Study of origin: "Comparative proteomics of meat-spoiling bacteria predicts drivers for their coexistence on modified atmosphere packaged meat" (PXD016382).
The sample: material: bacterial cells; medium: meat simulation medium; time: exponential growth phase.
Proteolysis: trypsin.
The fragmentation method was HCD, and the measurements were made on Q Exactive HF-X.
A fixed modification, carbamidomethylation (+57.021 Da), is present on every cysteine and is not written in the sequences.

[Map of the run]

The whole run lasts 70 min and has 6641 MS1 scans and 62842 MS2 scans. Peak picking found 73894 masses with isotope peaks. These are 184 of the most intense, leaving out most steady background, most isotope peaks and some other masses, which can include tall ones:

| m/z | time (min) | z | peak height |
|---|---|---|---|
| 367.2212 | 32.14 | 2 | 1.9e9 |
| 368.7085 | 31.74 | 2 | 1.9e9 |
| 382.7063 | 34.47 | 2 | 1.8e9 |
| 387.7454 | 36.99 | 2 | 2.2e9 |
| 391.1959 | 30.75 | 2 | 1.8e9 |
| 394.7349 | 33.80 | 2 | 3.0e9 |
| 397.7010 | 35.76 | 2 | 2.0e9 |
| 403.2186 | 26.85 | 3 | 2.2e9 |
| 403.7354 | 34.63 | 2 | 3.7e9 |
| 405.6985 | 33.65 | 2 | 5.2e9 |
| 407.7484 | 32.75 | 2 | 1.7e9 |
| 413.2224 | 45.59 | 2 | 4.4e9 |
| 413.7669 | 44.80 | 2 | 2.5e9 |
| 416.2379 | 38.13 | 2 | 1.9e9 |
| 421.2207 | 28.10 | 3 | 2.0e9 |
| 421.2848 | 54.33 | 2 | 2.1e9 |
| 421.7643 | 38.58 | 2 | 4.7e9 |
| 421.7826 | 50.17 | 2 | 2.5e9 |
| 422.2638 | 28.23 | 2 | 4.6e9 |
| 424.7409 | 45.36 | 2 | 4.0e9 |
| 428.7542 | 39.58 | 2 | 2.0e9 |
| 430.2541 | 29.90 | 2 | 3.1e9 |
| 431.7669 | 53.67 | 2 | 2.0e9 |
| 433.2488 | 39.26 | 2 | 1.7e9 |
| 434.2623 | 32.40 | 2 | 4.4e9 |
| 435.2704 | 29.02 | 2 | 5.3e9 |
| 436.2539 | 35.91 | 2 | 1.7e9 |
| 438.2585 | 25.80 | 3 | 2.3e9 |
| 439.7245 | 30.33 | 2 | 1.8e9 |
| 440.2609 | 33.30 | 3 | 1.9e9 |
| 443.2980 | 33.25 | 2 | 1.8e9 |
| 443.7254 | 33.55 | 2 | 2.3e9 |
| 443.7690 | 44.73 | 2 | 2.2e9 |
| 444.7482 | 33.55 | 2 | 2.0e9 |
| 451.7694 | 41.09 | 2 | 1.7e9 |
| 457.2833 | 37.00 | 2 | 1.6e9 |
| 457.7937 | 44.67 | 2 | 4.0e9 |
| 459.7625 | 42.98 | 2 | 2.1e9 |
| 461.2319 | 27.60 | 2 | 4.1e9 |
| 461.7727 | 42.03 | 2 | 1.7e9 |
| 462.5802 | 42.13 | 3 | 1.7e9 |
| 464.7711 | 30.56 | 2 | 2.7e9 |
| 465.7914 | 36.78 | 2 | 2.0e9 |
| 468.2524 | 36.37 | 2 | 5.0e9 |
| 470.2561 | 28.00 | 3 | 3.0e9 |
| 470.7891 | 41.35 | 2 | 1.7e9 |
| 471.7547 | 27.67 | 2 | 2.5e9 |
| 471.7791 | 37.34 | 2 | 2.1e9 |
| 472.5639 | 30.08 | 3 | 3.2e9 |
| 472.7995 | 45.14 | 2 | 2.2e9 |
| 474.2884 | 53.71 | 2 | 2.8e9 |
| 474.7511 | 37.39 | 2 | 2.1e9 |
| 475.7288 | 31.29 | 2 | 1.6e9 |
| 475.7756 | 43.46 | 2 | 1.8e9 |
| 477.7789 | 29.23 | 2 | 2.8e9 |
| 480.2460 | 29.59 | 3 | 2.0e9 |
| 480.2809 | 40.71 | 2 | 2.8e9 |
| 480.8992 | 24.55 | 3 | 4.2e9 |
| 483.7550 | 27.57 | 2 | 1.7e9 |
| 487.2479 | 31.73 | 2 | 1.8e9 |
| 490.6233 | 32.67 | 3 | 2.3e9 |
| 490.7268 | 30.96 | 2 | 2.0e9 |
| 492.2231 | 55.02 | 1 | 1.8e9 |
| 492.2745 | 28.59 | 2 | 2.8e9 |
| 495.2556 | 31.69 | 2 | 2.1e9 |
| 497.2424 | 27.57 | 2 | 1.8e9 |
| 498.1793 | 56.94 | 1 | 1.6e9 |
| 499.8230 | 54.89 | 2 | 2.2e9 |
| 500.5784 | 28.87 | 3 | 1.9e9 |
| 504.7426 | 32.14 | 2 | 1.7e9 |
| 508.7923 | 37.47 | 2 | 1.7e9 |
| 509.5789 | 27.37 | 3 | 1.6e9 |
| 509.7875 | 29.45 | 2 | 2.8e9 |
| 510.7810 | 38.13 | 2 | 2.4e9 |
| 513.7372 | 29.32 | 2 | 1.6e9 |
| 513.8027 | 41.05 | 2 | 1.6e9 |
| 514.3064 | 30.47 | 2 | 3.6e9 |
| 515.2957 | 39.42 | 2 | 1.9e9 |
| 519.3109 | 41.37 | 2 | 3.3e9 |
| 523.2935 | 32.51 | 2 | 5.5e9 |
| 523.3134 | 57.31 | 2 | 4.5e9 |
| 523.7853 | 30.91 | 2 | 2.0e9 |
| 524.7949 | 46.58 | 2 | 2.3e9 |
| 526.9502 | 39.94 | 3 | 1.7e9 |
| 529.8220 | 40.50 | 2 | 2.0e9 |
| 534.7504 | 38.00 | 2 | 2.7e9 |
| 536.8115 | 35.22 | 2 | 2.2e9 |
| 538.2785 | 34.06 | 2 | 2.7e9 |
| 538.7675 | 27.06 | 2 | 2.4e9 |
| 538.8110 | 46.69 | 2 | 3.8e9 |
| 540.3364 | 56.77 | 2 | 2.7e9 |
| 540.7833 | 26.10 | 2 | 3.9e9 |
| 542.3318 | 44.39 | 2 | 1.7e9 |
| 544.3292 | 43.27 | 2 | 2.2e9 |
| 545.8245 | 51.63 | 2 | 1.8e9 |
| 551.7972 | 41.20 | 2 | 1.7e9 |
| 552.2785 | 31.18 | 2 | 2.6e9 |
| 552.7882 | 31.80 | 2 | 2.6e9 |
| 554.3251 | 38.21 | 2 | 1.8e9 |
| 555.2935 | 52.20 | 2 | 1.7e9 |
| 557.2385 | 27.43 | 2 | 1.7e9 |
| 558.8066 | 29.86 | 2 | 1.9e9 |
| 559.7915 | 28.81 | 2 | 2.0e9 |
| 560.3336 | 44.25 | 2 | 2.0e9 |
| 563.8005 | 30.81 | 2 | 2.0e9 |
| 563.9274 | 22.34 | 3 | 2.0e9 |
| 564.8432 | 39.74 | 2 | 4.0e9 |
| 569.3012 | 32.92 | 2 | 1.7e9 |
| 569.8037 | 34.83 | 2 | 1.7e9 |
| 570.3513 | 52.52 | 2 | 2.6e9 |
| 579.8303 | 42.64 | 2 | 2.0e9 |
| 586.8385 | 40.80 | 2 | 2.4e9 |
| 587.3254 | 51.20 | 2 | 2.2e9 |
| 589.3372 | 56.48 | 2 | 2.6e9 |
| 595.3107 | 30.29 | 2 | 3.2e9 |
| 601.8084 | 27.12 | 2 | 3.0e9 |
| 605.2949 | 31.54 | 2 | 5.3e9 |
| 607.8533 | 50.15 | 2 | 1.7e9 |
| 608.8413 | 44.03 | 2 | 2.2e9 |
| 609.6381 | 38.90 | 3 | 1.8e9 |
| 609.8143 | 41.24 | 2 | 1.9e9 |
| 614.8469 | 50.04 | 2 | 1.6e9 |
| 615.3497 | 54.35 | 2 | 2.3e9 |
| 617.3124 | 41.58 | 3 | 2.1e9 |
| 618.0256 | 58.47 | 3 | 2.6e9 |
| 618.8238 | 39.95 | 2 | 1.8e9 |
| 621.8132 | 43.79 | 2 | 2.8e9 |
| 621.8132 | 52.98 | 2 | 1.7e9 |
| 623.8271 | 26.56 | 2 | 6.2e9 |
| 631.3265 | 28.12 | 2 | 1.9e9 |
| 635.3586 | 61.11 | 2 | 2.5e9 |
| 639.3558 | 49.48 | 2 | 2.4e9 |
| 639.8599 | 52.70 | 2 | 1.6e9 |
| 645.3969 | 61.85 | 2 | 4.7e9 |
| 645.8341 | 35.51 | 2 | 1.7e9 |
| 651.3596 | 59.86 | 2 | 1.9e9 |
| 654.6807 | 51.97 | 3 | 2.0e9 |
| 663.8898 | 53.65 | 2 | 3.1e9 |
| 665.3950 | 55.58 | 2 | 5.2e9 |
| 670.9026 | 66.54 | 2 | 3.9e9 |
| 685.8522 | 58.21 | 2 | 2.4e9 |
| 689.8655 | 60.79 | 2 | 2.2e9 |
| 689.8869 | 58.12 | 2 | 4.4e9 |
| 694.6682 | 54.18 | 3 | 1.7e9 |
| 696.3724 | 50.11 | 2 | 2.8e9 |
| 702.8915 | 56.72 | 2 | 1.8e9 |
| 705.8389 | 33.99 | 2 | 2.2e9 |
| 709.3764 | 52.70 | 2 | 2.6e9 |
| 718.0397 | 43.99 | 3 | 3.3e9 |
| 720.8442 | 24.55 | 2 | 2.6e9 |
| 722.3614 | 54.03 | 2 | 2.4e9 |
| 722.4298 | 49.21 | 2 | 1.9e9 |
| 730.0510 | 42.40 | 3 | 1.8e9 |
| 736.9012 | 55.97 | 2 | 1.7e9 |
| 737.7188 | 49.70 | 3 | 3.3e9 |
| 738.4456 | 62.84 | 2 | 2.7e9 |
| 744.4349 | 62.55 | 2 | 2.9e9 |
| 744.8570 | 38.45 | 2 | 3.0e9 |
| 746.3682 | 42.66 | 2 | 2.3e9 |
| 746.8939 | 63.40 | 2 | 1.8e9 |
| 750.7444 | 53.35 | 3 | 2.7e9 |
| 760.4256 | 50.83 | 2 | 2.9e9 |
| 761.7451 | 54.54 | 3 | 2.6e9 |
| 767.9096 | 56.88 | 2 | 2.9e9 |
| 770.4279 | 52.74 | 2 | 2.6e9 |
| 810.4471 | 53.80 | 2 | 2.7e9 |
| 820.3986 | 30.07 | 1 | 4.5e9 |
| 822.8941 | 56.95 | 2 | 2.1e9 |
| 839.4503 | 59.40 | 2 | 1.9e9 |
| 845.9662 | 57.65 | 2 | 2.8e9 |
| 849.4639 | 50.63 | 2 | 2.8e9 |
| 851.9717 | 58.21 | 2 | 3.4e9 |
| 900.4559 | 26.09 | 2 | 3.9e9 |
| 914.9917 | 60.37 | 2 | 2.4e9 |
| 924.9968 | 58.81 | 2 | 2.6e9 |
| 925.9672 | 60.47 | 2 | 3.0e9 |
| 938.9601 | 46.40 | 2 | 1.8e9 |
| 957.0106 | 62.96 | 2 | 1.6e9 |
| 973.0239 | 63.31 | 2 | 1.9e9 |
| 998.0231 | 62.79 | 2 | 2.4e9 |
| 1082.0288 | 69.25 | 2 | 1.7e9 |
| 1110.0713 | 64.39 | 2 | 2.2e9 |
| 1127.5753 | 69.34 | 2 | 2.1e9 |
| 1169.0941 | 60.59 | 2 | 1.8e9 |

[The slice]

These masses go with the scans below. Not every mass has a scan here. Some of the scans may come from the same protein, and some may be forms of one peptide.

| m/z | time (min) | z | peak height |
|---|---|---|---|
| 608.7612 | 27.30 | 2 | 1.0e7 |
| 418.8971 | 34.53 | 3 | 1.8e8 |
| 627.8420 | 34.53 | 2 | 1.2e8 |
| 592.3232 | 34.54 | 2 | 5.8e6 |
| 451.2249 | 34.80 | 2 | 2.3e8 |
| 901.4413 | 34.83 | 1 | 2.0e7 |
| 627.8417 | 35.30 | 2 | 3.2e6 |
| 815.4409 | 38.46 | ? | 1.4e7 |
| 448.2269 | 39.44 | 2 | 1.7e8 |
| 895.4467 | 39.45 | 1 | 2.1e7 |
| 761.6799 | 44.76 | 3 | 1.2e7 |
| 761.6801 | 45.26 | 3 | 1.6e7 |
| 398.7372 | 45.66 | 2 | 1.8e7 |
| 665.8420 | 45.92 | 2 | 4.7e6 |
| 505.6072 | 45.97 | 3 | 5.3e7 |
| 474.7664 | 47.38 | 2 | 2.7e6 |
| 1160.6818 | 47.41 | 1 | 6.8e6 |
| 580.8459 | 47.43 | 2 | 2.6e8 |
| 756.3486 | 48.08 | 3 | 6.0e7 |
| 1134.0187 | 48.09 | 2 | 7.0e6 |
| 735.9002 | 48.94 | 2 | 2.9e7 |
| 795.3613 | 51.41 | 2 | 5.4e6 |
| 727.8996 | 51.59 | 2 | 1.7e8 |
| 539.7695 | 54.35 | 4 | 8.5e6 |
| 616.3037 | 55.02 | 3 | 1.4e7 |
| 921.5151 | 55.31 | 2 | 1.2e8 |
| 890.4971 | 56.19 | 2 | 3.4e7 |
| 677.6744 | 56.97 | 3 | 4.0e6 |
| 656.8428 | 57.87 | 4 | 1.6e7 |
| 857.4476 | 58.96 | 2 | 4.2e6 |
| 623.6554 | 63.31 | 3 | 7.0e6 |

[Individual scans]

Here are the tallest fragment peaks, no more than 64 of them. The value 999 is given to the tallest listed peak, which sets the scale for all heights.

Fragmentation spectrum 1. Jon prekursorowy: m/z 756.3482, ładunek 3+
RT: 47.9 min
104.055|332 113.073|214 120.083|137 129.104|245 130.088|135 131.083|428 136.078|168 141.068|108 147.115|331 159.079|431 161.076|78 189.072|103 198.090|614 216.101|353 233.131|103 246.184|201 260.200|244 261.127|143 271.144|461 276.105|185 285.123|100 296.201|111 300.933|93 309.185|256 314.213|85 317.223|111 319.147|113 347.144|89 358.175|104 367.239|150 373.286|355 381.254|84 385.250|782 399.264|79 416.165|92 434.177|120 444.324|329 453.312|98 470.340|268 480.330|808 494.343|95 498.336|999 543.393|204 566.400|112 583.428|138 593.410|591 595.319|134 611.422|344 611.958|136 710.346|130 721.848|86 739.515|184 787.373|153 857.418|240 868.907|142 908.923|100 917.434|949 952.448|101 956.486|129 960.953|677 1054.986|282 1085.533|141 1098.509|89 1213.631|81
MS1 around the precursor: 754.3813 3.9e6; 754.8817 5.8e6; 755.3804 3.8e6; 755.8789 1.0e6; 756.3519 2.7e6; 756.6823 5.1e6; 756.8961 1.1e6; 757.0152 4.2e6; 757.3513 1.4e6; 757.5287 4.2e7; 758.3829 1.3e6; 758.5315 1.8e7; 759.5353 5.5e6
Labelled peaks: y1 +K (147.115), y2 +V (246.184), y3 +A (317.223), y5 +DY (595.319), y6 +D (710.346), y7 +F (857.418), y8 +V (956.486), y9 +E (1085.533), y10 +K (1213.631), y12++ +ND (721.848), y13++ +M (787.373), y14++ +Y (868.907), y15++ +P (917.434), y16++ +S (960.953), y18++ +GM (1054.986), y19++ +S (1098.509), b2 +AS (159.079), b3 +G (216.101), b4 +M (347.144), b5 +S (434.177), y1-H2O (129.104), y1-NH3 (130.088), y15-NH3++ (908.923), b2-H2O (141.068), b3-H2O (198.090), b5-H2O (416.165), a2 (131.083), a4 (319.147), int GM-CO (161.076), int GM (189.072), int PY-CO (233.131), int PY (261.127), int SGM (276.105), int NDK (358.175), M immonium (104.055), F immonium (120.083), Y immonium (136.078)
Candidates:
1. ASGMSPYMNDKEVFDDYAVK (0.99)

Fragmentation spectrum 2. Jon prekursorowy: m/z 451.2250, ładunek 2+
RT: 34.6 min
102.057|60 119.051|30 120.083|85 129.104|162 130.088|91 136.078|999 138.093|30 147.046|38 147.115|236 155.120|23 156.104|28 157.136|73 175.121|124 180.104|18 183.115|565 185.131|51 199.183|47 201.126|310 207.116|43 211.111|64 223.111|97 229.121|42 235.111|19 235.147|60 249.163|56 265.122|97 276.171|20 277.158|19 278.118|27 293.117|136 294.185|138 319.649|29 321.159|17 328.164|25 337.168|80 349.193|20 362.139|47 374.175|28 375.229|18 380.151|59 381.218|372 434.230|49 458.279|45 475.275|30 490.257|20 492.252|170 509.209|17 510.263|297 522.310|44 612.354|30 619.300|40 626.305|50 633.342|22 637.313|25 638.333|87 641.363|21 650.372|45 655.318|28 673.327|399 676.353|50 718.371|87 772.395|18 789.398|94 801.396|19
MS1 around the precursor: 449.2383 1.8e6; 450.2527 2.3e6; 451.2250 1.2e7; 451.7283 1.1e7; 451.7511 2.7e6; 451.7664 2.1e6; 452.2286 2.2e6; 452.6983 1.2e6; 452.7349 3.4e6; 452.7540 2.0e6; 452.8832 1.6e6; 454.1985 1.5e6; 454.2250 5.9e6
Labelled peaks: y1 +K (147.115), y2 +F (294.185), y3 +S (381.218), y4 +E (510.263), y5 +Y (673.327), y5++ (337.168), y6 +V (772.395), b2 +EV (229.121), y1-H2O (129.104), y1-NH3 (130.088), y2-NH3 (277.158), y4-H2O (492.252), y5-H2O (655.318), y5-H2O++ (328.164), b2-H2O (211.111), b3-H2O (374.175), a1 (102.057), a2 (201.126), int SF-CO (207.116), int SF (235.111), int YE-CO (265.122), int YE (293.117), int YES-H2O (362.139), int YES (380.151), F immonium (120.083), Y immonium (136.078)
Candidates:
1. EVYESFK (0.99)

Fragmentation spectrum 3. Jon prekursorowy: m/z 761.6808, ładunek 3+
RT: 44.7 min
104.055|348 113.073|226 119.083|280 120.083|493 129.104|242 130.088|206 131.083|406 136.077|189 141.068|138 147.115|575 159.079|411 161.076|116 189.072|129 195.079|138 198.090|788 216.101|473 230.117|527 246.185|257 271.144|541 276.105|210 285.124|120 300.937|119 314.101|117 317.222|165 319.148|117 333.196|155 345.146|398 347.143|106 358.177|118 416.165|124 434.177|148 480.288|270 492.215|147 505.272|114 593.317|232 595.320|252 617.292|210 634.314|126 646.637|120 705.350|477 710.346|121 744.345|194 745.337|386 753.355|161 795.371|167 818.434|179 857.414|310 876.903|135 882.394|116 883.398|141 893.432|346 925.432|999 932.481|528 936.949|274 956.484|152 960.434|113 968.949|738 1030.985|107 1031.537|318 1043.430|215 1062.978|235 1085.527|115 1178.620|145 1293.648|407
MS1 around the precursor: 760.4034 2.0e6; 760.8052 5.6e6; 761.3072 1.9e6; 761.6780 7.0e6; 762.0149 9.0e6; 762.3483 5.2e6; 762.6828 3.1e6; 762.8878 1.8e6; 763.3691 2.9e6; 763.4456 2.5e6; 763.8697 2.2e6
Compared with scan 1, the neutral mass is about 16.00 Da heavier. Shared peaks include that scan's y1, y2, y3, y5, y6, y7, y8 and y9. Shifted by that mass, divided by the ion's charge: that scan's y13++ to 795.371, y14++ to 876.903, y15++ to 925.432, y16++ to 968.949, y18++ to 1062.978.
Labelled peaks: y1 +K (147.115), y2 +V (246.185), y3 +A (317.222), y4 +Y (480.288), y5 +D (595.320), y6 +D (710.346), y7 +F (857.414), y8 +V (956.484), y9 +E (1085.527), y13++ (795.371), y14++ +Y (876.903), y15++ +P (925.432), y16++ +S (968.949), y18++ +GM (1062.978), b2 +AS (159.079), b3 +G (216.101), b4 +M (347.143), b5 +S (434.177), y1-H2O (129.104), y1-NH3 (130.088), y15-CH4SO++ (893.432), y16-CH4SO++ (936.949), y16-NH3++ (960.434), y18-CH4SO++ (1030.985), b2-H2O (141.068), b3-H2O (198.090), b5-H2O (416.165), a2 (131.083), a4 (319.148), int GM-CO (161.076), int GM (189.072), int SGM (276.105), int NDK (358.177), M immonium (104.055), F immonium (120.083), Y immonium (136.077)
Candidates:
1. ASGMSPYM[Oxidation]NDKEVFDDYAVK (0.99)
Further peaks fit a co-eluting peptide: TQDFVNIAEETQK (2+), giving b2 (230.117), b3 (345.146), b4 (492.215), y4 (505.272), y5 (634.314), y6 (705.350), y7 (818.434), y8 (932.481), y10 (1178.620), y11 (1293.648)

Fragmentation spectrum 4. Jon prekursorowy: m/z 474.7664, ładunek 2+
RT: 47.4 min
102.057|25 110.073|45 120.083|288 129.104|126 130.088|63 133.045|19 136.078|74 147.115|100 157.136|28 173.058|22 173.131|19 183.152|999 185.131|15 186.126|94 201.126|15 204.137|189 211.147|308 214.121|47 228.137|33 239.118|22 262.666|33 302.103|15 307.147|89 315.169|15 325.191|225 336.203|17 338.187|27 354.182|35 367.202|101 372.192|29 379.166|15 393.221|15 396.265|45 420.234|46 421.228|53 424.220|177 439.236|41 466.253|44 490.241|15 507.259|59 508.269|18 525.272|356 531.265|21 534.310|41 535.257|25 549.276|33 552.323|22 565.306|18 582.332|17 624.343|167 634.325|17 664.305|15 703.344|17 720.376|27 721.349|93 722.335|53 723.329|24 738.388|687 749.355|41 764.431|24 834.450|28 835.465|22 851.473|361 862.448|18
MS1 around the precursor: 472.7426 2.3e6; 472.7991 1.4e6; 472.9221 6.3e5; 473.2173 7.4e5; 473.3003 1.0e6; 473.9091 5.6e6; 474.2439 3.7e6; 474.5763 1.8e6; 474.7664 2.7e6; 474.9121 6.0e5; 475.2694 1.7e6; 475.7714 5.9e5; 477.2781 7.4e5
Labelled peaks: y1 +K (147.115), y2 +G (204.137), y3 +Y (367.202), y4 +G (424.220), y5 +T (525.272), y6 +V (624.343), y7 +N (738.388), y8 +L (851.473), b2 +PL (211.147), b3 +N (325.191), b6 +VTG (582.332), y1-H2O (129.104), y1-NH3 (130.088), y2-H2O (186.126), y5-H2O (507.259), y7-H2O (720.376), y8-NH3 (834.450), b6-NH3 (565.306), a2 (183.152), precursor-NH3++ (466.253), int VT-CO (173.131), int VT (201.126), int NV (214.121), int LN (228.137), int NVT (315.169), int NVTG (372.192), int TGYG (379.166), Y immonium (136.078)
Candidates:
1. PLNVTGYGK (0.99)

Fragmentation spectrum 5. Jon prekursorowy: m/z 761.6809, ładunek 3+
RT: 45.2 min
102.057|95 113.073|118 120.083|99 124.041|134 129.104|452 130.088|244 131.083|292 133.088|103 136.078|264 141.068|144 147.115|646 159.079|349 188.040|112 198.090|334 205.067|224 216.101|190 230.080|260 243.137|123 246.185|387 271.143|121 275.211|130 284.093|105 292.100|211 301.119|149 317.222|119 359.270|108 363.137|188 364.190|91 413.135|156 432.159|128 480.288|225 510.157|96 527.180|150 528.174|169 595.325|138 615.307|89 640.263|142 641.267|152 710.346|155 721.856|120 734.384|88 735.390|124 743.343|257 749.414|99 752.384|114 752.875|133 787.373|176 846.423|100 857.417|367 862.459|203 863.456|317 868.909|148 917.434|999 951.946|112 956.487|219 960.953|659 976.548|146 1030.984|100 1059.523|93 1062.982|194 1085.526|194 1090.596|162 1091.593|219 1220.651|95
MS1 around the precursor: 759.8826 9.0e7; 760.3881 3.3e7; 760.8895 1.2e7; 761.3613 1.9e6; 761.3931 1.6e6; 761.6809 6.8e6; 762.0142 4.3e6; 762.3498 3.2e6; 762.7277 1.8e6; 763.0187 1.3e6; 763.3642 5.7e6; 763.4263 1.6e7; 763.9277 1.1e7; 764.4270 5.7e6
Same precursor as scan 3. A modification may sit on another residue here, which would move the fragments between the two sites. The peaks in common include that scan's y2, y3, y4, y6, y7, y8, y9 and y18++.
Labelled peaks: y1 +K (147.115), y2 +V (246.185), y3 +A (317.222), y4 +Y (480.288), y6 +DD (710.346), y7 +F (857.417), y8 +V (956.487), y9 +E (1085.526), y12++ +NDK (721.856), y13++ +M (787.373), y14++ +Y (868.909), y15++ +P (917.434), y16++ +S (960.953), y18++ +GM[Oxidation] (1062.982), b2 +AS (159.079), b3 +G (216.101), b4 +M[Oxidation] (363.137), y1-H2O (129.104), y1-NH3 (130.088), y16-H2O++ (951.946), y18-CH4SO++ (1030.984), b2-H2O (141.068), b3-H2O (198.090), b5-H2O (432.159), a2 (131.083), int GM[Oxidation] (205.067), int ND (230.080), int SGM[Oxidation] (292.100), E immonium (102.057), F immonium (120.083), Y immonium (136.078)
Candidates:
1. ASGM[Oxidation]SPYMNDKEVFDDYAVK (0.99)

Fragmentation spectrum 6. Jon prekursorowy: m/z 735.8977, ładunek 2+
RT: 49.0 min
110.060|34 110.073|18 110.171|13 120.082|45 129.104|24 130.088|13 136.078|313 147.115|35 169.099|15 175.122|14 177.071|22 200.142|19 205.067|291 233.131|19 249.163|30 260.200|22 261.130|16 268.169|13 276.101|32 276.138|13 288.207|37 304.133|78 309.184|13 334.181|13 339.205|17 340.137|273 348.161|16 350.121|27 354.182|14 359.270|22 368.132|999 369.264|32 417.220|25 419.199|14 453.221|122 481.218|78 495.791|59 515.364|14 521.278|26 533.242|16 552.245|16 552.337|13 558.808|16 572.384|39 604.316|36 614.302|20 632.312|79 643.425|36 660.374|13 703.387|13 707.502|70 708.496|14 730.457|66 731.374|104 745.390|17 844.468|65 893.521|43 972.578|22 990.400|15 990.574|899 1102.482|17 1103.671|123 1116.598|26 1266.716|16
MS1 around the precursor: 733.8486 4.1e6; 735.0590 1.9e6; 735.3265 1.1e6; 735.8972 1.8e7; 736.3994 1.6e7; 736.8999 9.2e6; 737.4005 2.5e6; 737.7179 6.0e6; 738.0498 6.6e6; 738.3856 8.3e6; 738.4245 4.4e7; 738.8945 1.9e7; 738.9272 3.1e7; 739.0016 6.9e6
Labelled peaks: y1 +K (147.115), y2 +I (260.200), y3 +V (359.270), y5 +GV (515.364), y6 +G (572.384), y7 +A (643.425), y8 +S (730.457), y9 +Y (893.521), y10 +P (990.574), y10++ (495.791), y11 +I (1103.671), y11++ (552.337), y12 +Y (1266.716), b2 +M[Oxidation]G (205.067), b3 +Y (368.132), b4 +I (481.218), y1-H2O (129.104), y1-NH3 (130.088), b3-CH4SO (304.133), b3-H2O (350.121), b4-CH4SO (417.220), a2 (177.071), a3 (340.137), a4 (453.221), int GYI (334.181), int PYS (348.161), int PYSA (419.199), int PYSAGG (533.242), Y immonium (136.078)
Candidates:
1. M[Oxidation]GYIPYSAGGVVIK (0.99)

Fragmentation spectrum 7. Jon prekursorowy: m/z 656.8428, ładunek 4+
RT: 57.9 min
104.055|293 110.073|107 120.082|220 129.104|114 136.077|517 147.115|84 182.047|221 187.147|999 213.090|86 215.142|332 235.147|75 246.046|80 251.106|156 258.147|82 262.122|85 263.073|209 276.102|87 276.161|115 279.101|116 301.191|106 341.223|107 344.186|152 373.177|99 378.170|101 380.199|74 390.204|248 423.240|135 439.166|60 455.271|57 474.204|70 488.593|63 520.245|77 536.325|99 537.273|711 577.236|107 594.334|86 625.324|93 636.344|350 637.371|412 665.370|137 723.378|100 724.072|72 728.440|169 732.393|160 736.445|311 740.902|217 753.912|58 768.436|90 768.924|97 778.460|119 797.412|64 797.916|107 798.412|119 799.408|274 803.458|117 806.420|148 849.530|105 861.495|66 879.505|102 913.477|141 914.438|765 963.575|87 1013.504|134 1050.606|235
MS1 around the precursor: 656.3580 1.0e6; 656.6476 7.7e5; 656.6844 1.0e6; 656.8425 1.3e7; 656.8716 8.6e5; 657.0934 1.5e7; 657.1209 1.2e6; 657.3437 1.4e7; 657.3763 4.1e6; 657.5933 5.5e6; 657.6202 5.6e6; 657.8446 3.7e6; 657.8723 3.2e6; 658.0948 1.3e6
Labelled peaks: y1 +K (147.115), y2 +E (276.161), y3 +N (390.204), y4 +F (537.273), y5 +V (636.344), y6 +Y (799.408), y7 +D (914.438), y8 +V (1013.504), b2 +TI (215.142), b3 +E (344.186), b5 +LH (594.334), b6 +A (665.370), b7 +L (778.460), b8 +T (879.505), b13++ (740.902), b14++ +M (806.420), b16++ +VD (913.477), y1-H2O (129.104), y2-H2O (258.147), y3-NH3 (373.177), y4-NH3 (520.245), b8-H2O (861.495), b13-NH3++ (732.393), b14-H2O++ (797.412), b14-NH3++ (797.916), a2 (187.147), a6 (637.371), int PD (213.090), int DY-CO (251.106), int FN (262.122), int DY (279.101), int VDY (378.170), int ELH (380.199), int HALT (423.240), int PDFN (474.204), M immonium (104.055), H immonium (110.073), F immonium (120.082), Y immonium (136.077), b14-NH3++ isotope (798.412)
Candidates:
1. TIELHALTKPDFNMVDYVFNEK (0.50)
2. TIEIHALTKPDFNMVDYVFNEK (0.50)
I/L variants: identical fragment masses.

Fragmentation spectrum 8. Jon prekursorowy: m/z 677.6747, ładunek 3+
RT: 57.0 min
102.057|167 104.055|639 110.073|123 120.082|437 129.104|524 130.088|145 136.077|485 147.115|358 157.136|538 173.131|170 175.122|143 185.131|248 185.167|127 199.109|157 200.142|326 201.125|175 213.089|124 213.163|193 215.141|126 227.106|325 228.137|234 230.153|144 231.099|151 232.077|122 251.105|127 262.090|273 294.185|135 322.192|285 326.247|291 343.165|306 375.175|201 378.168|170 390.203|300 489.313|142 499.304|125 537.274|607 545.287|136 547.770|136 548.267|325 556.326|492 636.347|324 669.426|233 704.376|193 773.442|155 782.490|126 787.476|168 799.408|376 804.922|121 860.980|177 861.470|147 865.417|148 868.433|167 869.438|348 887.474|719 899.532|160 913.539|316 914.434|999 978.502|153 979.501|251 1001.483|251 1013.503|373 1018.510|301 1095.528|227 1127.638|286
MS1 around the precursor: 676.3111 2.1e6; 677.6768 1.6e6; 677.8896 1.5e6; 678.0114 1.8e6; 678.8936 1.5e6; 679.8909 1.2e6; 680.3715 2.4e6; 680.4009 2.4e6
Labelled peaks: y1 +K (147.115), y3 +NE (390.203), y4 +F (537.274), y5 +V (636.347), y6 +Y (799.408), y7 +D (914.434), y8 +V (1013.503), b2 +AL (185.131), b8 (887.474), b9 +M (1018.510), y1-H2O (129.104), y1-NH3 (130.088), b9-NH3 (1001.483), b15-H2O++ (869.438), a2 (157.136), int PD (213.089), int LT (215.141), int TK (230.153), int VDY (378.168), E immonium (102.057), M immonium (104.055), F immonium (120.082), Y immonium (136.077)
Candidates:
1. ALTKPDFNMVDYVFNEK (0.99)

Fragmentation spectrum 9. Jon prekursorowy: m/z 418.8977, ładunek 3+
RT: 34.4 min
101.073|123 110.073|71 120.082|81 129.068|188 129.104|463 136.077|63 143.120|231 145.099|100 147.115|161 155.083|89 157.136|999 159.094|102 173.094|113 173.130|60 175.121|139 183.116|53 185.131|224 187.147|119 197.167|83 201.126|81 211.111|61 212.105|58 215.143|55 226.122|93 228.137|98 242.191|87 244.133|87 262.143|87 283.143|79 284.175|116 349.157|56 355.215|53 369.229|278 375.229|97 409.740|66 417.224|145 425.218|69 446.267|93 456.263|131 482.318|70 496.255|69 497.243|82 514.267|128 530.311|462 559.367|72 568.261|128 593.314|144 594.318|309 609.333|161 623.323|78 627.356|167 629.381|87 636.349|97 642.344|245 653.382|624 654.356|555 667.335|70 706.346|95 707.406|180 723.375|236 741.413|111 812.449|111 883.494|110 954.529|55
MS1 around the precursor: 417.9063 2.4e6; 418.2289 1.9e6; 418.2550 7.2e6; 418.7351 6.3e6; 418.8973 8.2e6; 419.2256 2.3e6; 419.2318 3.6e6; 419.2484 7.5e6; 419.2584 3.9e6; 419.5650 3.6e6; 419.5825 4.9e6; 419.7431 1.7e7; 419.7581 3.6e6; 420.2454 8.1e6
Labelled peaks: y1 +K (147.115), y2 +H (284.175), y3 +A (355.215), y4 +T (456.263), y5 +W (642.344), y6 +V (741.413), y7 +A (812.449), y8 +A (883.494), y9 +A (954.529), b2 +AG (129.068), b7 (514.267), y1-H2O (129.104), b4-H2O (283.143), b6-H2O (425.218), b7-H2O (496.255), a2 (101.073), H immonium (110.073), W immonium (159.094)
Candidates:
1. AGATAAAVWTAHK (0.99)

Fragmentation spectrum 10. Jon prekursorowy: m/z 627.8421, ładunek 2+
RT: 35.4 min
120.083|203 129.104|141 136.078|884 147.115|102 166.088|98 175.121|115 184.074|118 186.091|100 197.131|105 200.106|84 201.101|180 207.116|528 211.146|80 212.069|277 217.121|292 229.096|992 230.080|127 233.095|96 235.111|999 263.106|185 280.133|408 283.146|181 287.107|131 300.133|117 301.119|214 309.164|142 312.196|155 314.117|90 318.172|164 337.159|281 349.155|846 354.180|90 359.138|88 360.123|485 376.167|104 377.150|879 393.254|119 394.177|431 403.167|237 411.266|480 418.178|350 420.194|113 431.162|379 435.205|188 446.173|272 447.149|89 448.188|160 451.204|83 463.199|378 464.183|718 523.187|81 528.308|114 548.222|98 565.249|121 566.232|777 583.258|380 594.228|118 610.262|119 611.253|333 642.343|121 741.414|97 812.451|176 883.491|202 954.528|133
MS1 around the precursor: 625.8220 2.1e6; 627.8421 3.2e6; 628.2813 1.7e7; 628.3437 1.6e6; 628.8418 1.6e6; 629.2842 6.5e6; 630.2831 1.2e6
The same neutral mass as scan 9, in a different charge state. Recurring here: scan 9's y1, y5, y6, y7, y8 and y9.
Labelled peaks: y1 +K (147.115), y5 (642.343), y6 +V (741.414), y7 +A (812.451), y8 +A (883.491), y9 +A (954.528), b3 +AGA (200.106), y1-H2O (129.104), b4-H2O (283.146), b5-H2O (354.180)
Candidates:
1. AGATAAAVWTAHK (0.90)

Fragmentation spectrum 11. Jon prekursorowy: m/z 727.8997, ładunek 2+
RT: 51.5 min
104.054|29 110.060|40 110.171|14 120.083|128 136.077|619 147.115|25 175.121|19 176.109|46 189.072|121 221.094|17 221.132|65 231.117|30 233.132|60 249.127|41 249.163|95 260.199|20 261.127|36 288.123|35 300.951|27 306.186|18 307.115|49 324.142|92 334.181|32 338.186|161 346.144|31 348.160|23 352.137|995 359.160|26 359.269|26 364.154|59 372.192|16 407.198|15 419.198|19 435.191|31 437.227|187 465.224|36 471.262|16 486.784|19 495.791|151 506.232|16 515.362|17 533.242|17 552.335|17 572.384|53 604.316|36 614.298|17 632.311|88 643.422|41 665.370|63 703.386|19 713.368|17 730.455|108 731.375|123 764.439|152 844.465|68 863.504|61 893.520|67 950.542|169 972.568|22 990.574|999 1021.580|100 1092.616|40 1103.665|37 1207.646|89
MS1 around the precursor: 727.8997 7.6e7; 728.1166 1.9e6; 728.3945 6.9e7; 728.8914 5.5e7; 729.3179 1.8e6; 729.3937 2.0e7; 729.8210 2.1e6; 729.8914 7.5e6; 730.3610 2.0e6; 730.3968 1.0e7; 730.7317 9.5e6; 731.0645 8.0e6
Against scan 6, this peptide measures about 16.00 Da lighter. Shared peaks include scan 6's y6, y7, y8, y9, y10, y10++, y11 and y11++. Shifted by that mass: that scan's b2 to 189.072, b3 to 352.137, b4 to 465.224.
Labelled peaks: y1 +K (147.115), y2 +I (260.199), y3 +V (359.269), y5 +GV (515.362), y6 +G (572.384), y7 +A (643.422), y8 +S (730.455), y9 +Y (893.520), y10 +P (990.574), y10++ (495.791), y11 +I (1103.665), y11++ (552.335), b2 +MG (189.072), b3 +Y (352.137), b4 +I (465.224), y10-H2O (972.568), y10-H2O++ (486.784), a3 (324.142), a4 (437.227), int GY (221.094), int PY-CO (233.132), int PY (261.127), int GYI (334.181), int PYS (348.160), int PYSA (419.198), int PYSAGG (533.242), M immonium (104.054), Y immonium (136.077)
Candidates:
1. MGYIPYSAGGVVIK (0.99)
Further peaks fit a co-eluting peptide: FTDAASVVIVDYR (2+), giving y1 (175.121), b2 (249.127), y2 (338.186), b3 (364.154), b4 (435.191), b5 (506.232), y5 (665.370), y6 (764.439), y7 (863.504), y8 (950.542), y9 (1021.580), y10 (1092.616), y11 (1207.646)

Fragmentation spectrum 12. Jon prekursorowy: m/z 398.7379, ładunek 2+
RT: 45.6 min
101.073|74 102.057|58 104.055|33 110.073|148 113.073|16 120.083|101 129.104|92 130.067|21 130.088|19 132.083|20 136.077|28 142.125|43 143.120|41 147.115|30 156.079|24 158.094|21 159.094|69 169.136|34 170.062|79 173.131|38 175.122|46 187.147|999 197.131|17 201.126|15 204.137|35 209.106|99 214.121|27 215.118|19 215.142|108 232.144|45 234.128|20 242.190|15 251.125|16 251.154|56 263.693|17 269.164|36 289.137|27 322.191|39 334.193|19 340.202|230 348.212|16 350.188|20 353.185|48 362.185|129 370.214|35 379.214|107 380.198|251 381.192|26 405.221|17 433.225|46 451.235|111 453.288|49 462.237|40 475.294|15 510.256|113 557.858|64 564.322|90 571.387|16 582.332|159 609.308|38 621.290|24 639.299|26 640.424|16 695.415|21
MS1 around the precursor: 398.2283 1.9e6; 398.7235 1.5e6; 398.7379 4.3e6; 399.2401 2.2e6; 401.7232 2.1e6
Labelled peaks: y3 +HAL (340.202), y4 +L (453.288), y5 +E (582.332), y6 +I (695.415), y6++ (348.212), b2 +TI (215.142), y3-H2O (322.191), y5-H2O (564.322), b2-H2O (197.131), a2 (187.147), int HA (209.106), int LH (251.154), int ELH-H2O (362.185), int ELH (380.198), int ELHA (451.235), E immonium (102.057), H immonium (110.073)
Candidates:
1. TIELHAL (0.45)
2. TIEIHAL (0.45)
I/L variants: identical fragment masses.

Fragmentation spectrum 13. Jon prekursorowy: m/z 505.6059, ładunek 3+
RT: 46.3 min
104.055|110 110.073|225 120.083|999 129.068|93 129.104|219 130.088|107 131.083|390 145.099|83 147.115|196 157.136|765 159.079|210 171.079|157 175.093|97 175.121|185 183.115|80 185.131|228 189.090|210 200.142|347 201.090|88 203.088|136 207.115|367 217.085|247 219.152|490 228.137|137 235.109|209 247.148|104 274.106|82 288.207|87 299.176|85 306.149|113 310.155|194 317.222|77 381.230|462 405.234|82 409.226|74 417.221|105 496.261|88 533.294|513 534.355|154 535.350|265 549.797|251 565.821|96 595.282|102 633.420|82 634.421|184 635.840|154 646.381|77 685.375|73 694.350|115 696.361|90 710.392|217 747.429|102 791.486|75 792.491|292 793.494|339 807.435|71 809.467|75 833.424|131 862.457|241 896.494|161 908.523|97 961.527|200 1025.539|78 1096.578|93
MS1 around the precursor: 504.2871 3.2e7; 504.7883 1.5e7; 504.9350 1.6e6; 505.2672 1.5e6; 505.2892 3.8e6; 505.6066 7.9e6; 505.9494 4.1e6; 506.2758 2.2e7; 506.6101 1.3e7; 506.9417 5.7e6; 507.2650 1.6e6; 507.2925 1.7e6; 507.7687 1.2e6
Labelled peaks: y1 +K (147.115), y3 +PH (381.230), y4 +D (496.261), y6 +TI (710.392), y7 +V (809.467), y7++ (405.234), y8 +S (896.494), y9 +E (1025.539), y10 +A (1096.578), b2 +AI (185.131), y1-H2O (129.104), y1-NH3 (130.088), a2 (157.136), int SFA (306.149), H immonium (110.073), F immonium (120.083)
Candidates:
1. AISFAESVTIDPHK (0.99)

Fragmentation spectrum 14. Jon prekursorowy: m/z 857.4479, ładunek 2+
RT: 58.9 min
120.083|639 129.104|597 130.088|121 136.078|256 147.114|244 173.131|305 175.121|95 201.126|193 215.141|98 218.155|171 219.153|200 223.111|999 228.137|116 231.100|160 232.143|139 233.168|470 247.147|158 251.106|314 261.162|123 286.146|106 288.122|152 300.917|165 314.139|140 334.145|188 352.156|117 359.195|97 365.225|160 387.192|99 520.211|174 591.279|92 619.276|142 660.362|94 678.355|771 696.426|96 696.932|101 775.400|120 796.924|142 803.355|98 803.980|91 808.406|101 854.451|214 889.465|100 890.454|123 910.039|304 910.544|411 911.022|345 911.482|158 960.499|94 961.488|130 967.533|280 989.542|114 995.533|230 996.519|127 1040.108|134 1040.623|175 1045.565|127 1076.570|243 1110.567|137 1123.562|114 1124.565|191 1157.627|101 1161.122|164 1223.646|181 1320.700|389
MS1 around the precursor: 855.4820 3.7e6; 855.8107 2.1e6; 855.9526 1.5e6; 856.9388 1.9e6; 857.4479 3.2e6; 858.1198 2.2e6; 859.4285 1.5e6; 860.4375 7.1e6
Labelled peaks: y1 +R (175.121), y2 +G (232.143), y7 (775.400), y9 +TI (989.542), y10 +S (1076.570), y11 +F (1223.646), b2 +VF (247.147), a2 (219.153), F immonium (120.083)
Candidates:
1. VFENFSTIDLLSDGR isolated at M+1 (0.85)

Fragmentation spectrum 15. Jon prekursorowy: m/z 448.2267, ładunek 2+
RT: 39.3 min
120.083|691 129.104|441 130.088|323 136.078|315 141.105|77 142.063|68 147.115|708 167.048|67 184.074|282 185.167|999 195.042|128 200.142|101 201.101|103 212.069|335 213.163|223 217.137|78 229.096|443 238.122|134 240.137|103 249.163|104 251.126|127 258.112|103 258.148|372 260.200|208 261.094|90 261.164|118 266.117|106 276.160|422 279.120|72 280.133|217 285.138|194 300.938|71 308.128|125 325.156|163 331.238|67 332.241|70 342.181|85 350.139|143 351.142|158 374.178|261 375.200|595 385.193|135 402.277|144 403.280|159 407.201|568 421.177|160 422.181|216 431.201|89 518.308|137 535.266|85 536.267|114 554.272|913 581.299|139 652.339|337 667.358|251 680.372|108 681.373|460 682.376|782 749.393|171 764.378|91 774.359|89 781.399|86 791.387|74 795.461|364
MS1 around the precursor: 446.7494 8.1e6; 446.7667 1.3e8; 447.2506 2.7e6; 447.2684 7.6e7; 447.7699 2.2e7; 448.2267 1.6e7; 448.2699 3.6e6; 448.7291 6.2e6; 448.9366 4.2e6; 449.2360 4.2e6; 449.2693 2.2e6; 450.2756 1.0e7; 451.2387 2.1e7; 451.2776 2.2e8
Labelled peaks: y1 +K (147.115), y2 +E (276.160), y3 +M (407.201), y4 +F (554.272), y5 +I (667.358), y6 +N (781.399), b2 +NN (229.096), b3 +I (342.181), y1-H2O (129.104), y1-NH3 (130.088), y2-H2O (258.148), y6-NH3 (764.378), b2-NH3 (212.069), b3-NH3 (325.156), a2 (201.101), F immonium (120.083)
Candidates:
1. NNIFMEK (0.99)

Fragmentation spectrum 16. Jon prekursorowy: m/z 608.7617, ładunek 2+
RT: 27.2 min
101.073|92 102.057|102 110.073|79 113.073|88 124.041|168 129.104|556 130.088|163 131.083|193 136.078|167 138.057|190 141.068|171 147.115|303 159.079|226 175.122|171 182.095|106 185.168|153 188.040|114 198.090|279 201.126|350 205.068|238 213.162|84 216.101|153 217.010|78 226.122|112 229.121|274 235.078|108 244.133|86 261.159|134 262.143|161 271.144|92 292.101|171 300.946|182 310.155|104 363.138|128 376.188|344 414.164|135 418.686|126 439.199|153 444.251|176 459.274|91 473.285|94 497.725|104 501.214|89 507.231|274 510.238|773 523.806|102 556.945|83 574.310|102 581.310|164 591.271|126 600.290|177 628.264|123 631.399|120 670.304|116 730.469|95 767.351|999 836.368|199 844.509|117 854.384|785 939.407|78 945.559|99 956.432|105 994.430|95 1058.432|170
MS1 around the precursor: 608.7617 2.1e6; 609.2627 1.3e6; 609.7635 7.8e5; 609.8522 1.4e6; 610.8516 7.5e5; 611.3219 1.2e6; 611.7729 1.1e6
Relative to scan 3, this peptide measures about 1066.51 Da lighter. Recurring here: that scan's b2, b3 and y1.
Labelled peaks: y1 +K (147.115), y2 +D (262.143), y3 +N (376.188), y4 +M (507.231), y6 +PY (767.351), y7 +S (854.384), y8++ +M[Oxidation] (501.214), b2 +AS (159.079), b3 +G (216.101), b4 +M[Oxidation] (363.138), y1-H2O (129.104), y1-NH3 (130.088), y2-H2O (244.133), y7-H2O (836.368), y7-H2O++ (418.686), b2-H2O (141.068), b3-H2O (198.090), a2 (131.083), int GM[Oxidation] (205.068), int M[Oxidation]S (235.078), int SGM[Oxidation] (292.101), Y immonium (136.078)
Candidates:
1. ASGM[Oxidation]SPYMNDK (0.99)

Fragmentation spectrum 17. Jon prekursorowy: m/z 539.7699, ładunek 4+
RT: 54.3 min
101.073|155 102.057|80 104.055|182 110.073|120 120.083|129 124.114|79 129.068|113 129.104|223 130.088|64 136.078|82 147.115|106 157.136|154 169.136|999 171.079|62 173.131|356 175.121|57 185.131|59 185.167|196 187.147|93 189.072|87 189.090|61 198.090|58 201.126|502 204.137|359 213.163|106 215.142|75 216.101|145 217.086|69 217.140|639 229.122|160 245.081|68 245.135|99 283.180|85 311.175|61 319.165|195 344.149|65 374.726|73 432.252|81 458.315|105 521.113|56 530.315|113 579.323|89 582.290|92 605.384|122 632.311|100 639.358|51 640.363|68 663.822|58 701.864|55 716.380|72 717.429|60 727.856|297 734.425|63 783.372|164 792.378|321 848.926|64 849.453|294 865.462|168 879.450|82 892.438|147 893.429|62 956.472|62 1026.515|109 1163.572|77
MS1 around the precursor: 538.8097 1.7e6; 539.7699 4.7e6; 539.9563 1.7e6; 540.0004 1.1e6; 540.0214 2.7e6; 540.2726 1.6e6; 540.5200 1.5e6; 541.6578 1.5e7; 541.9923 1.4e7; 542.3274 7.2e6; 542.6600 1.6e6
Labelled peaks: y1 +K (147.115), y2 +G (204.137), y3 +D (319.165), y4 +I (432.252), y5 +F (579.323), y6 +H (716.380), y7 +Y (879.450), y8 +F (1026.515), y9 +H (1163.572), y9++ (582.290), y10++ +Y (663.822), y12++ +GA (727.856), y13++ +E (792.378), y14++ +I (848.926), y15++ +S (892.438), y17++ +GA (956.472), b2 +LM (245.135), y1-H2O (129.104), y1-NH3 (130.088), y13-H2O++ (783.372), a2 (217.140), int GAS-H2O (198.090), int GAS (216.101), E immonium (102.057), M immonium (104.055), H immonium (110.073), F immonium (120.083), Y immonium (136.078)
Candidates:
1. LMGASIEGAYHFYHFIDGK (0.99)
Further peaks fit a co-eluting peptide: DLDEFGIIR (2+), giving y1 (175.121), b2 (229.122), b3 (344.149), y4 (458.315), y5 (605.384), y6 (734.425), y7 (849.453)

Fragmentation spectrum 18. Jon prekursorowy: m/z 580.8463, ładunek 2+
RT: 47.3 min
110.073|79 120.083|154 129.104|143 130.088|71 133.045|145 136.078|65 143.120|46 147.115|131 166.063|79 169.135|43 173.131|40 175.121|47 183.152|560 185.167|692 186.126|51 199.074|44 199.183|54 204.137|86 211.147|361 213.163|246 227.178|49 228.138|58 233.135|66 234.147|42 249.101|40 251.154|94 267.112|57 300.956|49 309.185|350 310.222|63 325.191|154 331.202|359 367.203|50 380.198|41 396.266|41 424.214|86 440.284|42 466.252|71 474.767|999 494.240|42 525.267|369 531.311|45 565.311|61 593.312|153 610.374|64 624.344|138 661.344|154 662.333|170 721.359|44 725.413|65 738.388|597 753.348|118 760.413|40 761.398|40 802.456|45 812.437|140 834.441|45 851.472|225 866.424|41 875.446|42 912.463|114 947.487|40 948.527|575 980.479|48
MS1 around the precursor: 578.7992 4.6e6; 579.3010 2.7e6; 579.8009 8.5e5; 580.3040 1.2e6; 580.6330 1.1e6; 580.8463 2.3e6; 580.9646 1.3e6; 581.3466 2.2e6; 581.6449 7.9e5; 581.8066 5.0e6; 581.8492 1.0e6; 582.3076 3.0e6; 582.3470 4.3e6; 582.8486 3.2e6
Compared with scan 4, this peptide measures about 212.16 Da heavier. The peaks in common include that scan's y1, y2, y3, y6, y7 and y8.
Labelled peaks: y1 +K (147.115), y2 +G (204.137), y3 +Y (367.203), y6 +VTG (624.344), y7 +N (738.388), y8 +L (851.472), y9 +P (948.527), y9++ (474.767), y10++ +L (531.311), b2 +VL (213.163), y1-H2O (129.104), y1-NH3 (130.088), y2-H2O (186.126), y7-NH3 (721.359), y8-NH3 (834.441), y9-NH3++ (466.252), a2 (185.167), int LP-CO (183.152), int LP (211.147), int LN (228.138), int PLN (325.191), Y immonium (136.078)
Candidates:
1. VLPLNVTGYGK (0.99)

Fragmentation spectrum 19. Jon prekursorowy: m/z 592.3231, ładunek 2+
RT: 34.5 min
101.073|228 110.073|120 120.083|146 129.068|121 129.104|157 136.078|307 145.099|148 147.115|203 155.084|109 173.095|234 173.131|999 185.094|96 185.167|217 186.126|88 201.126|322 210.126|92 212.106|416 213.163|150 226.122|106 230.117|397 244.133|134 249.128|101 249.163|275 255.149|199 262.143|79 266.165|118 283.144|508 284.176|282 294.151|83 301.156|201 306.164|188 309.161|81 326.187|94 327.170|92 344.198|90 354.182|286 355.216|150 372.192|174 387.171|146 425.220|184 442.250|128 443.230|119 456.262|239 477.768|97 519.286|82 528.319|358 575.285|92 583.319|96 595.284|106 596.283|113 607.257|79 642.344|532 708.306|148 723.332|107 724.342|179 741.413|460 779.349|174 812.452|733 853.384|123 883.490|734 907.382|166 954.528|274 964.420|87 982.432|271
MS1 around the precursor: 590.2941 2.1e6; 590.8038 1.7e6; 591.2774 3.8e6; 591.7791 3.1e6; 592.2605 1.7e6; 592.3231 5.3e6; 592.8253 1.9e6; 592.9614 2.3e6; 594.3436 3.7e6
Relative to scan 10, the neutral mass is about 71.04 Da lighter. Recurring here: scan 10's y1, y5, y6, y7, y8 and y9. Moved by the same mass: scan 10's b3 to 129.068 (b2 here).
Labelled peaks: y1 +K (147.115), y2 +H (284.176), y3 +A (355.216), y4 +T (456.262), y5 +W (642.344), y6 +V (741.413), y7 +A (812.452), y8 +A (883.490), y8++ (442.250), y9 +A (954.528), y9++ (477.768), b2 +GA (129.068), b3 +T (230.117), b4 +A (301.156), b5 +A (372.192), b6 +A (443.230), y1-H2O (129.104), y2-H2O (266.165), y10-H2O++ (519.286), b3-H2O (212.106), b4-H2O (283.144), b5-H2O (354.182), b6-H2O (425.220), a2 (101.073), a5 (344.198), precursor-H2O++ (583.319), int AT-CO (145.099), int AT-H2O (155.084), int AT (173.095), int ATA-H2O (226.122), int ATA (244.133), H immonium (110.073)
Candidates:
1. GATAAAVWTAHK (0.99)

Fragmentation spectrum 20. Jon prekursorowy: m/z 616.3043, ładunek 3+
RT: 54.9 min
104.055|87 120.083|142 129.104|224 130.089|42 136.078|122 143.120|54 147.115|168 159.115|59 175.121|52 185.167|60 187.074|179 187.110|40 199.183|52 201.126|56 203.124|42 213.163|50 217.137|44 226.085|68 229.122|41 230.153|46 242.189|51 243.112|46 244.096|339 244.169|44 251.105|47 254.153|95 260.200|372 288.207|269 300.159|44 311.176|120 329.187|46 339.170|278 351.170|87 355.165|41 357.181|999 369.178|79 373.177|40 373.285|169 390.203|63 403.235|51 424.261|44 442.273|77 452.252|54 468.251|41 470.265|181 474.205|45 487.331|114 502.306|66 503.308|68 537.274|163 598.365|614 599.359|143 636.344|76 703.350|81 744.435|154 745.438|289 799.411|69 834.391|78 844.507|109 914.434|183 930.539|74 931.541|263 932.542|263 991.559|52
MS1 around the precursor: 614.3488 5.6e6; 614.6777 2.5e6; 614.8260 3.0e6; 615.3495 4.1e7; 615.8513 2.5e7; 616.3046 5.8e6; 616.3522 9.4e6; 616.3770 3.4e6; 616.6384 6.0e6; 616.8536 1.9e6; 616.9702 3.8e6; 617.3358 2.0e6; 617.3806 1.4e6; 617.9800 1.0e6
Compared with scan 8, this peptide measures about 184.11 Da lighter. Shared peaks include scan 8's y1, y3, y4, y5, y6 and y7. Shifted by that mass: that scan's b8 to 703.350 (b6 here), b9 to 834.391 (b7 here).
Labelled peaks: y1 +K (147.115), y3 +NE (390.203), y4 +F (537.274), y5 +V (636.344), y6 +Y (799.411), y7 +D (914.434), b2 +TK (230.153), b6 (703.350), b7 +M (834.391), y1-H2O (129.104), y1-NH3 (130.089), y3-NH3 (373.177), M immonium (104.055), F immonium (120.083), Y immonium (136.078)
Candidates:
1. TKPDFNMVDYVFNEK (0.99)

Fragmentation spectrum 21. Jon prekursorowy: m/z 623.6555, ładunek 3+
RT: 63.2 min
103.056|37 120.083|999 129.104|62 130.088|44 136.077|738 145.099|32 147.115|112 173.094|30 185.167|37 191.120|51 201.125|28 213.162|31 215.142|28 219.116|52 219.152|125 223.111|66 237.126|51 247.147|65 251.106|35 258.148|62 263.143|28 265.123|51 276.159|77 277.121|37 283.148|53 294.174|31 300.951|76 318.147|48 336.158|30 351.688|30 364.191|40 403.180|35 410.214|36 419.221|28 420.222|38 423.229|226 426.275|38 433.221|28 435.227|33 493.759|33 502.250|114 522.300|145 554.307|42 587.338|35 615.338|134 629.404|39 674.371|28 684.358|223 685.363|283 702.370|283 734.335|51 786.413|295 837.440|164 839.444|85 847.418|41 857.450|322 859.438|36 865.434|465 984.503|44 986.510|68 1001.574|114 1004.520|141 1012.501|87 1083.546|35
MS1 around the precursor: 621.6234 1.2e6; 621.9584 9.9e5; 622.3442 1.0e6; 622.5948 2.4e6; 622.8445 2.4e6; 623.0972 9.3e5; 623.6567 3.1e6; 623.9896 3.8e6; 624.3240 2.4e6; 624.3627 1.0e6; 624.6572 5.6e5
Labelled peaks: y1 +K (147.115), y2 +E (276.159), y3 +F (423.229), y4 +V (522.300), y5 +Y (685.363), y6 +T (786.413), y7 +A (857.450), y8 +F (1004.520), y11++ +ISY (684.358), b3 +MRD (403.180), b4 +V (502.250), b5 +I (615.338), b6 +S (702.370), b6++ (351.688), b7 +Y (865.434), b7++ (433.221), b8 +F (1012.501), b9 +A (1083.546), y1-H2O (129.104), y1-NH3 (130.088), y2-H2O (258.148), y7-H2O (839.444), y7-H2O++ (420.222), y8-H2O (986.510), y8-H2O++ (493.759), b7-H2O (847.418), a5 (587.338), a6 (674.371), a7 (837.440), int AT-CO (145.099), int AT (173.094), int VI-CO (185.167), int FA-CO (191.120), int IS (201.125), int VI (213.162), int FA (219.116), int VF-CO (219.152), int SY-CO (223.111), int TY-CO (237.126), int VF (247.147), int SY (251.106), int YV (263.143), int TY (265.123), int FE (277.121), int ATY-H2O (318.147), int ATY (336.158), int ISY (364.191), int YVF (410.214), int ATYV (435.227), F immonium (120.083), Y immonium (136.077)
Candidates:
1. MRDVISYFATYVFEK (0.99)

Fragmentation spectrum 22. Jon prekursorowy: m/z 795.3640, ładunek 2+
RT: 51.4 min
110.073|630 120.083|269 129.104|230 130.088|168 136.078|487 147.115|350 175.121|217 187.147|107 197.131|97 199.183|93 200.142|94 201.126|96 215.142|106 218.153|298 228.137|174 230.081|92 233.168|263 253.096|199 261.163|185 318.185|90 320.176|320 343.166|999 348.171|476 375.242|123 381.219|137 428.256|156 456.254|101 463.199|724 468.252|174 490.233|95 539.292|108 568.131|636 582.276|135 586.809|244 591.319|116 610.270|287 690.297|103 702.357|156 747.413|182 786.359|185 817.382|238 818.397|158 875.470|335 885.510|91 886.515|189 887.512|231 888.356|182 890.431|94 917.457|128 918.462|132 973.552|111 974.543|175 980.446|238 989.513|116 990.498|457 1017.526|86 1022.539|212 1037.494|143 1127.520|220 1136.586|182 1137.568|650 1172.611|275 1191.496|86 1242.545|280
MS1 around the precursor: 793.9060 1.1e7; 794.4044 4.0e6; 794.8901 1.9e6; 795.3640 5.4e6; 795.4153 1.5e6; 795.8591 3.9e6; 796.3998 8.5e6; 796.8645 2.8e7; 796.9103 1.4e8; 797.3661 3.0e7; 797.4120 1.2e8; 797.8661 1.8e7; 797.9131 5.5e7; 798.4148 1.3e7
Labelled peaks: y1 +K (147.115), y2 +A (218.153), y3 +Y (381.219), y4 +S (468.252), y5 +A (539.292), y6 +Y (702.357), y7 +D (817.382), y8 +Y (980.446), y9 +F (1127.520), y10 +D (1242.545), b3 +LN[Ammonia-loss]H (348.171), b4 +D (463.199), b5 +F (610.270), b7 +YD (888.356), y1-H2O (129.104), y1-NH3 (130.088), y2-H2O (200.142), y2-NH3 (201.126), y6-NH3++ (343.166), b10-H2O (1191.496), a3 (320.176), a5 (582.276), precursor-H2O++ (786.359), int HD (253.096), H immonium (110.073), F immonium (120.083), Y immonium (136.078)
Candidates:
1. LN[Ammonia-loss]HDFYDYASYAK (0.70)

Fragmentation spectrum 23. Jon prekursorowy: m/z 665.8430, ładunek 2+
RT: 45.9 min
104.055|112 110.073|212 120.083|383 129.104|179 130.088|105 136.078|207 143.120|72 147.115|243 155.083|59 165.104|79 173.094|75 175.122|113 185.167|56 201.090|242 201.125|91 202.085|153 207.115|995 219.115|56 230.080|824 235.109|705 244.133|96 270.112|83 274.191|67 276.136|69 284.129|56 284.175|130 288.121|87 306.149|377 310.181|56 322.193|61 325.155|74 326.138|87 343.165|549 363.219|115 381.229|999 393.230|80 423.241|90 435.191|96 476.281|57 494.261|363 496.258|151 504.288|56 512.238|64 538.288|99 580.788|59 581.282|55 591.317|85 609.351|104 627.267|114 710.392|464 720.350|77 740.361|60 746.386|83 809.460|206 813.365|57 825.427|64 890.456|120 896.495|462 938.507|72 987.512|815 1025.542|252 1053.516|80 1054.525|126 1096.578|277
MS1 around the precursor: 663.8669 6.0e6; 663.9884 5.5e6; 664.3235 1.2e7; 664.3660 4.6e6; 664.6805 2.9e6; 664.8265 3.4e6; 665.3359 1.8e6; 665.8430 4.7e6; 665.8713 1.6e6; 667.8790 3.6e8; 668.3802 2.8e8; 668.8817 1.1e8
Against scan 13, the neutral mass is about 184.12 Da lighter. Shared peaks include scan 13's y1, y3, y4, y6, y7, y8, y9 and y10.
Labelled peaks: y1 +K (147.115), y2 +H (284.175), y3 +P (381.229), y4 +D (496.258), y6 +TI (710.392), y7 +V (809.460), y8 +S (896.495), y9 +E (1025.542), y10 +A (1096.578), b2 +SF (235.109), b3 +A (306.149), b4 +E (435.191), y1-H2O (129.104), y1-NH3 (130.088), y3-H2O (363.219), a2 (207.115), int AE-CO (173.094), int AE (201.090), int VT (201.125), int FA (219.115), int AES-H2O (270.112), int AES (288.121), H immonium (110.073), F immonium (120.083)
Candidates:
1. SFAESVTIDPHK (0.99)

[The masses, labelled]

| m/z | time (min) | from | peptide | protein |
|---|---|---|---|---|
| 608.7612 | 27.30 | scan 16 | ASGM[Oxidation]SPYMNDK | tdc |
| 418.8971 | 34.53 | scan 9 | AGATAAAVWTAHK | tdc |
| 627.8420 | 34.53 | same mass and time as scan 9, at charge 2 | AGATAAAVWTAHK | tdc |
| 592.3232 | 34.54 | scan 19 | GATAAAVWTAHK | tdc |
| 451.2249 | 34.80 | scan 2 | EVYESFK | tdc |
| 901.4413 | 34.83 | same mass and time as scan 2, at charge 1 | EVYESFK | tdc |
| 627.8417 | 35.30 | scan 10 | AGATAAAVWTAHK | tdc |
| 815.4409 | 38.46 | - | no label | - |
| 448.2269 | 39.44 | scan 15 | NNIFMEK | tdc |
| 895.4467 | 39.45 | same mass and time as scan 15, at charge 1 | NNIFMEK | tdc |
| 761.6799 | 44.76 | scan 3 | ASGMSPYM[Oxidation]NDKEVFDDYAVK | tdc |
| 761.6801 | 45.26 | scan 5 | ASGM[Oxidation]SPYMNDKEVFDDYAVK | tdc |
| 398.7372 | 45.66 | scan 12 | TIELHAL (I or L uncertain) | tdc |
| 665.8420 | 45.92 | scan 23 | SFAESVTIDPHK | tdc |
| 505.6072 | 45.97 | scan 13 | AISFAESVTIDPHK | tdc |
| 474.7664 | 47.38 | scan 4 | PLNVTGYGK | tdc |
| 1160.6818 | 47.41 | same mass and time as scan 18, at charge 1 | VLPLNVTGYGK | tdc |
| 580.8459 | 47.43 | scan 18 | VLPLNVTGYGK | tdc |
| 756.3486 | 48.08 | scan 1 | ASGMSPYMNDKEVFDDYAVK | tdc |
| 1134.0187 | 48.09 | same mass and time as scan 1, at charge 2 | ASGMSPYMNDKEVFDDYAVK | tdc |
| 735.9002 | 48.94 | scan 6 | M[Oxidation]GYIPYSAGGVVIK | tdc |
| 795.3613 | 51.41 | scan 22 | LN[Ammonia-loss]HDFYDYASYAK (uncertain) | tdc, if the peptide is right |
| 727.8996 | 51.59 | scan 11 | MGYIPYSAGGVVIK | tdc |
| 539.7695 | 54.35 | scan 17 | LMGASIEGAYHFYHFIDGK | tdc |
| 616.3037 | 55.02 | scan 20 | TKPDFNMVDYVFNEK | tdc |
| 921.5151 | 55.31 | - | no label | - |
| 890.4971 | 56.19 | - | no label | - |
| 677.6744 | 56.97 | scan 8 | ALTKPDFNMVDYVFNEK | tdc |
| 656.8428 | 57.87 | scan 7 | TIELHALTKPDFNMVDYVFNEK (I or L uncertain) | tdc |
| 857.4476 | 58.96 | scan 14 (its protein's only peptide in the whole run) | VFENFSTIDLLSDGR isolated at M+1 | LLM class flavin-dependent oxidoreductase (A0AAW9JWJ0) (rests on one peptide) |
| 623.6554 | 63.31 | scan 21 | MRDVISYFATYVFEK | tdc |

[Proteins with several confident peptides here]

- Scans 1, 2, 3, 4, 5, 6, 7, 8, 9, 10, 11, 12, 13, 15, 16, 17, 18, 19, 20, 21 and 23: 17 peptides of Tyrosine decarboxylase (tdc, A0AAW9K3Z8). These scans cover residues 358-364, 371-405, 409-423, 441-483, 491-512 and 584-603 of its 618 residues. Scan 22 may belong here too.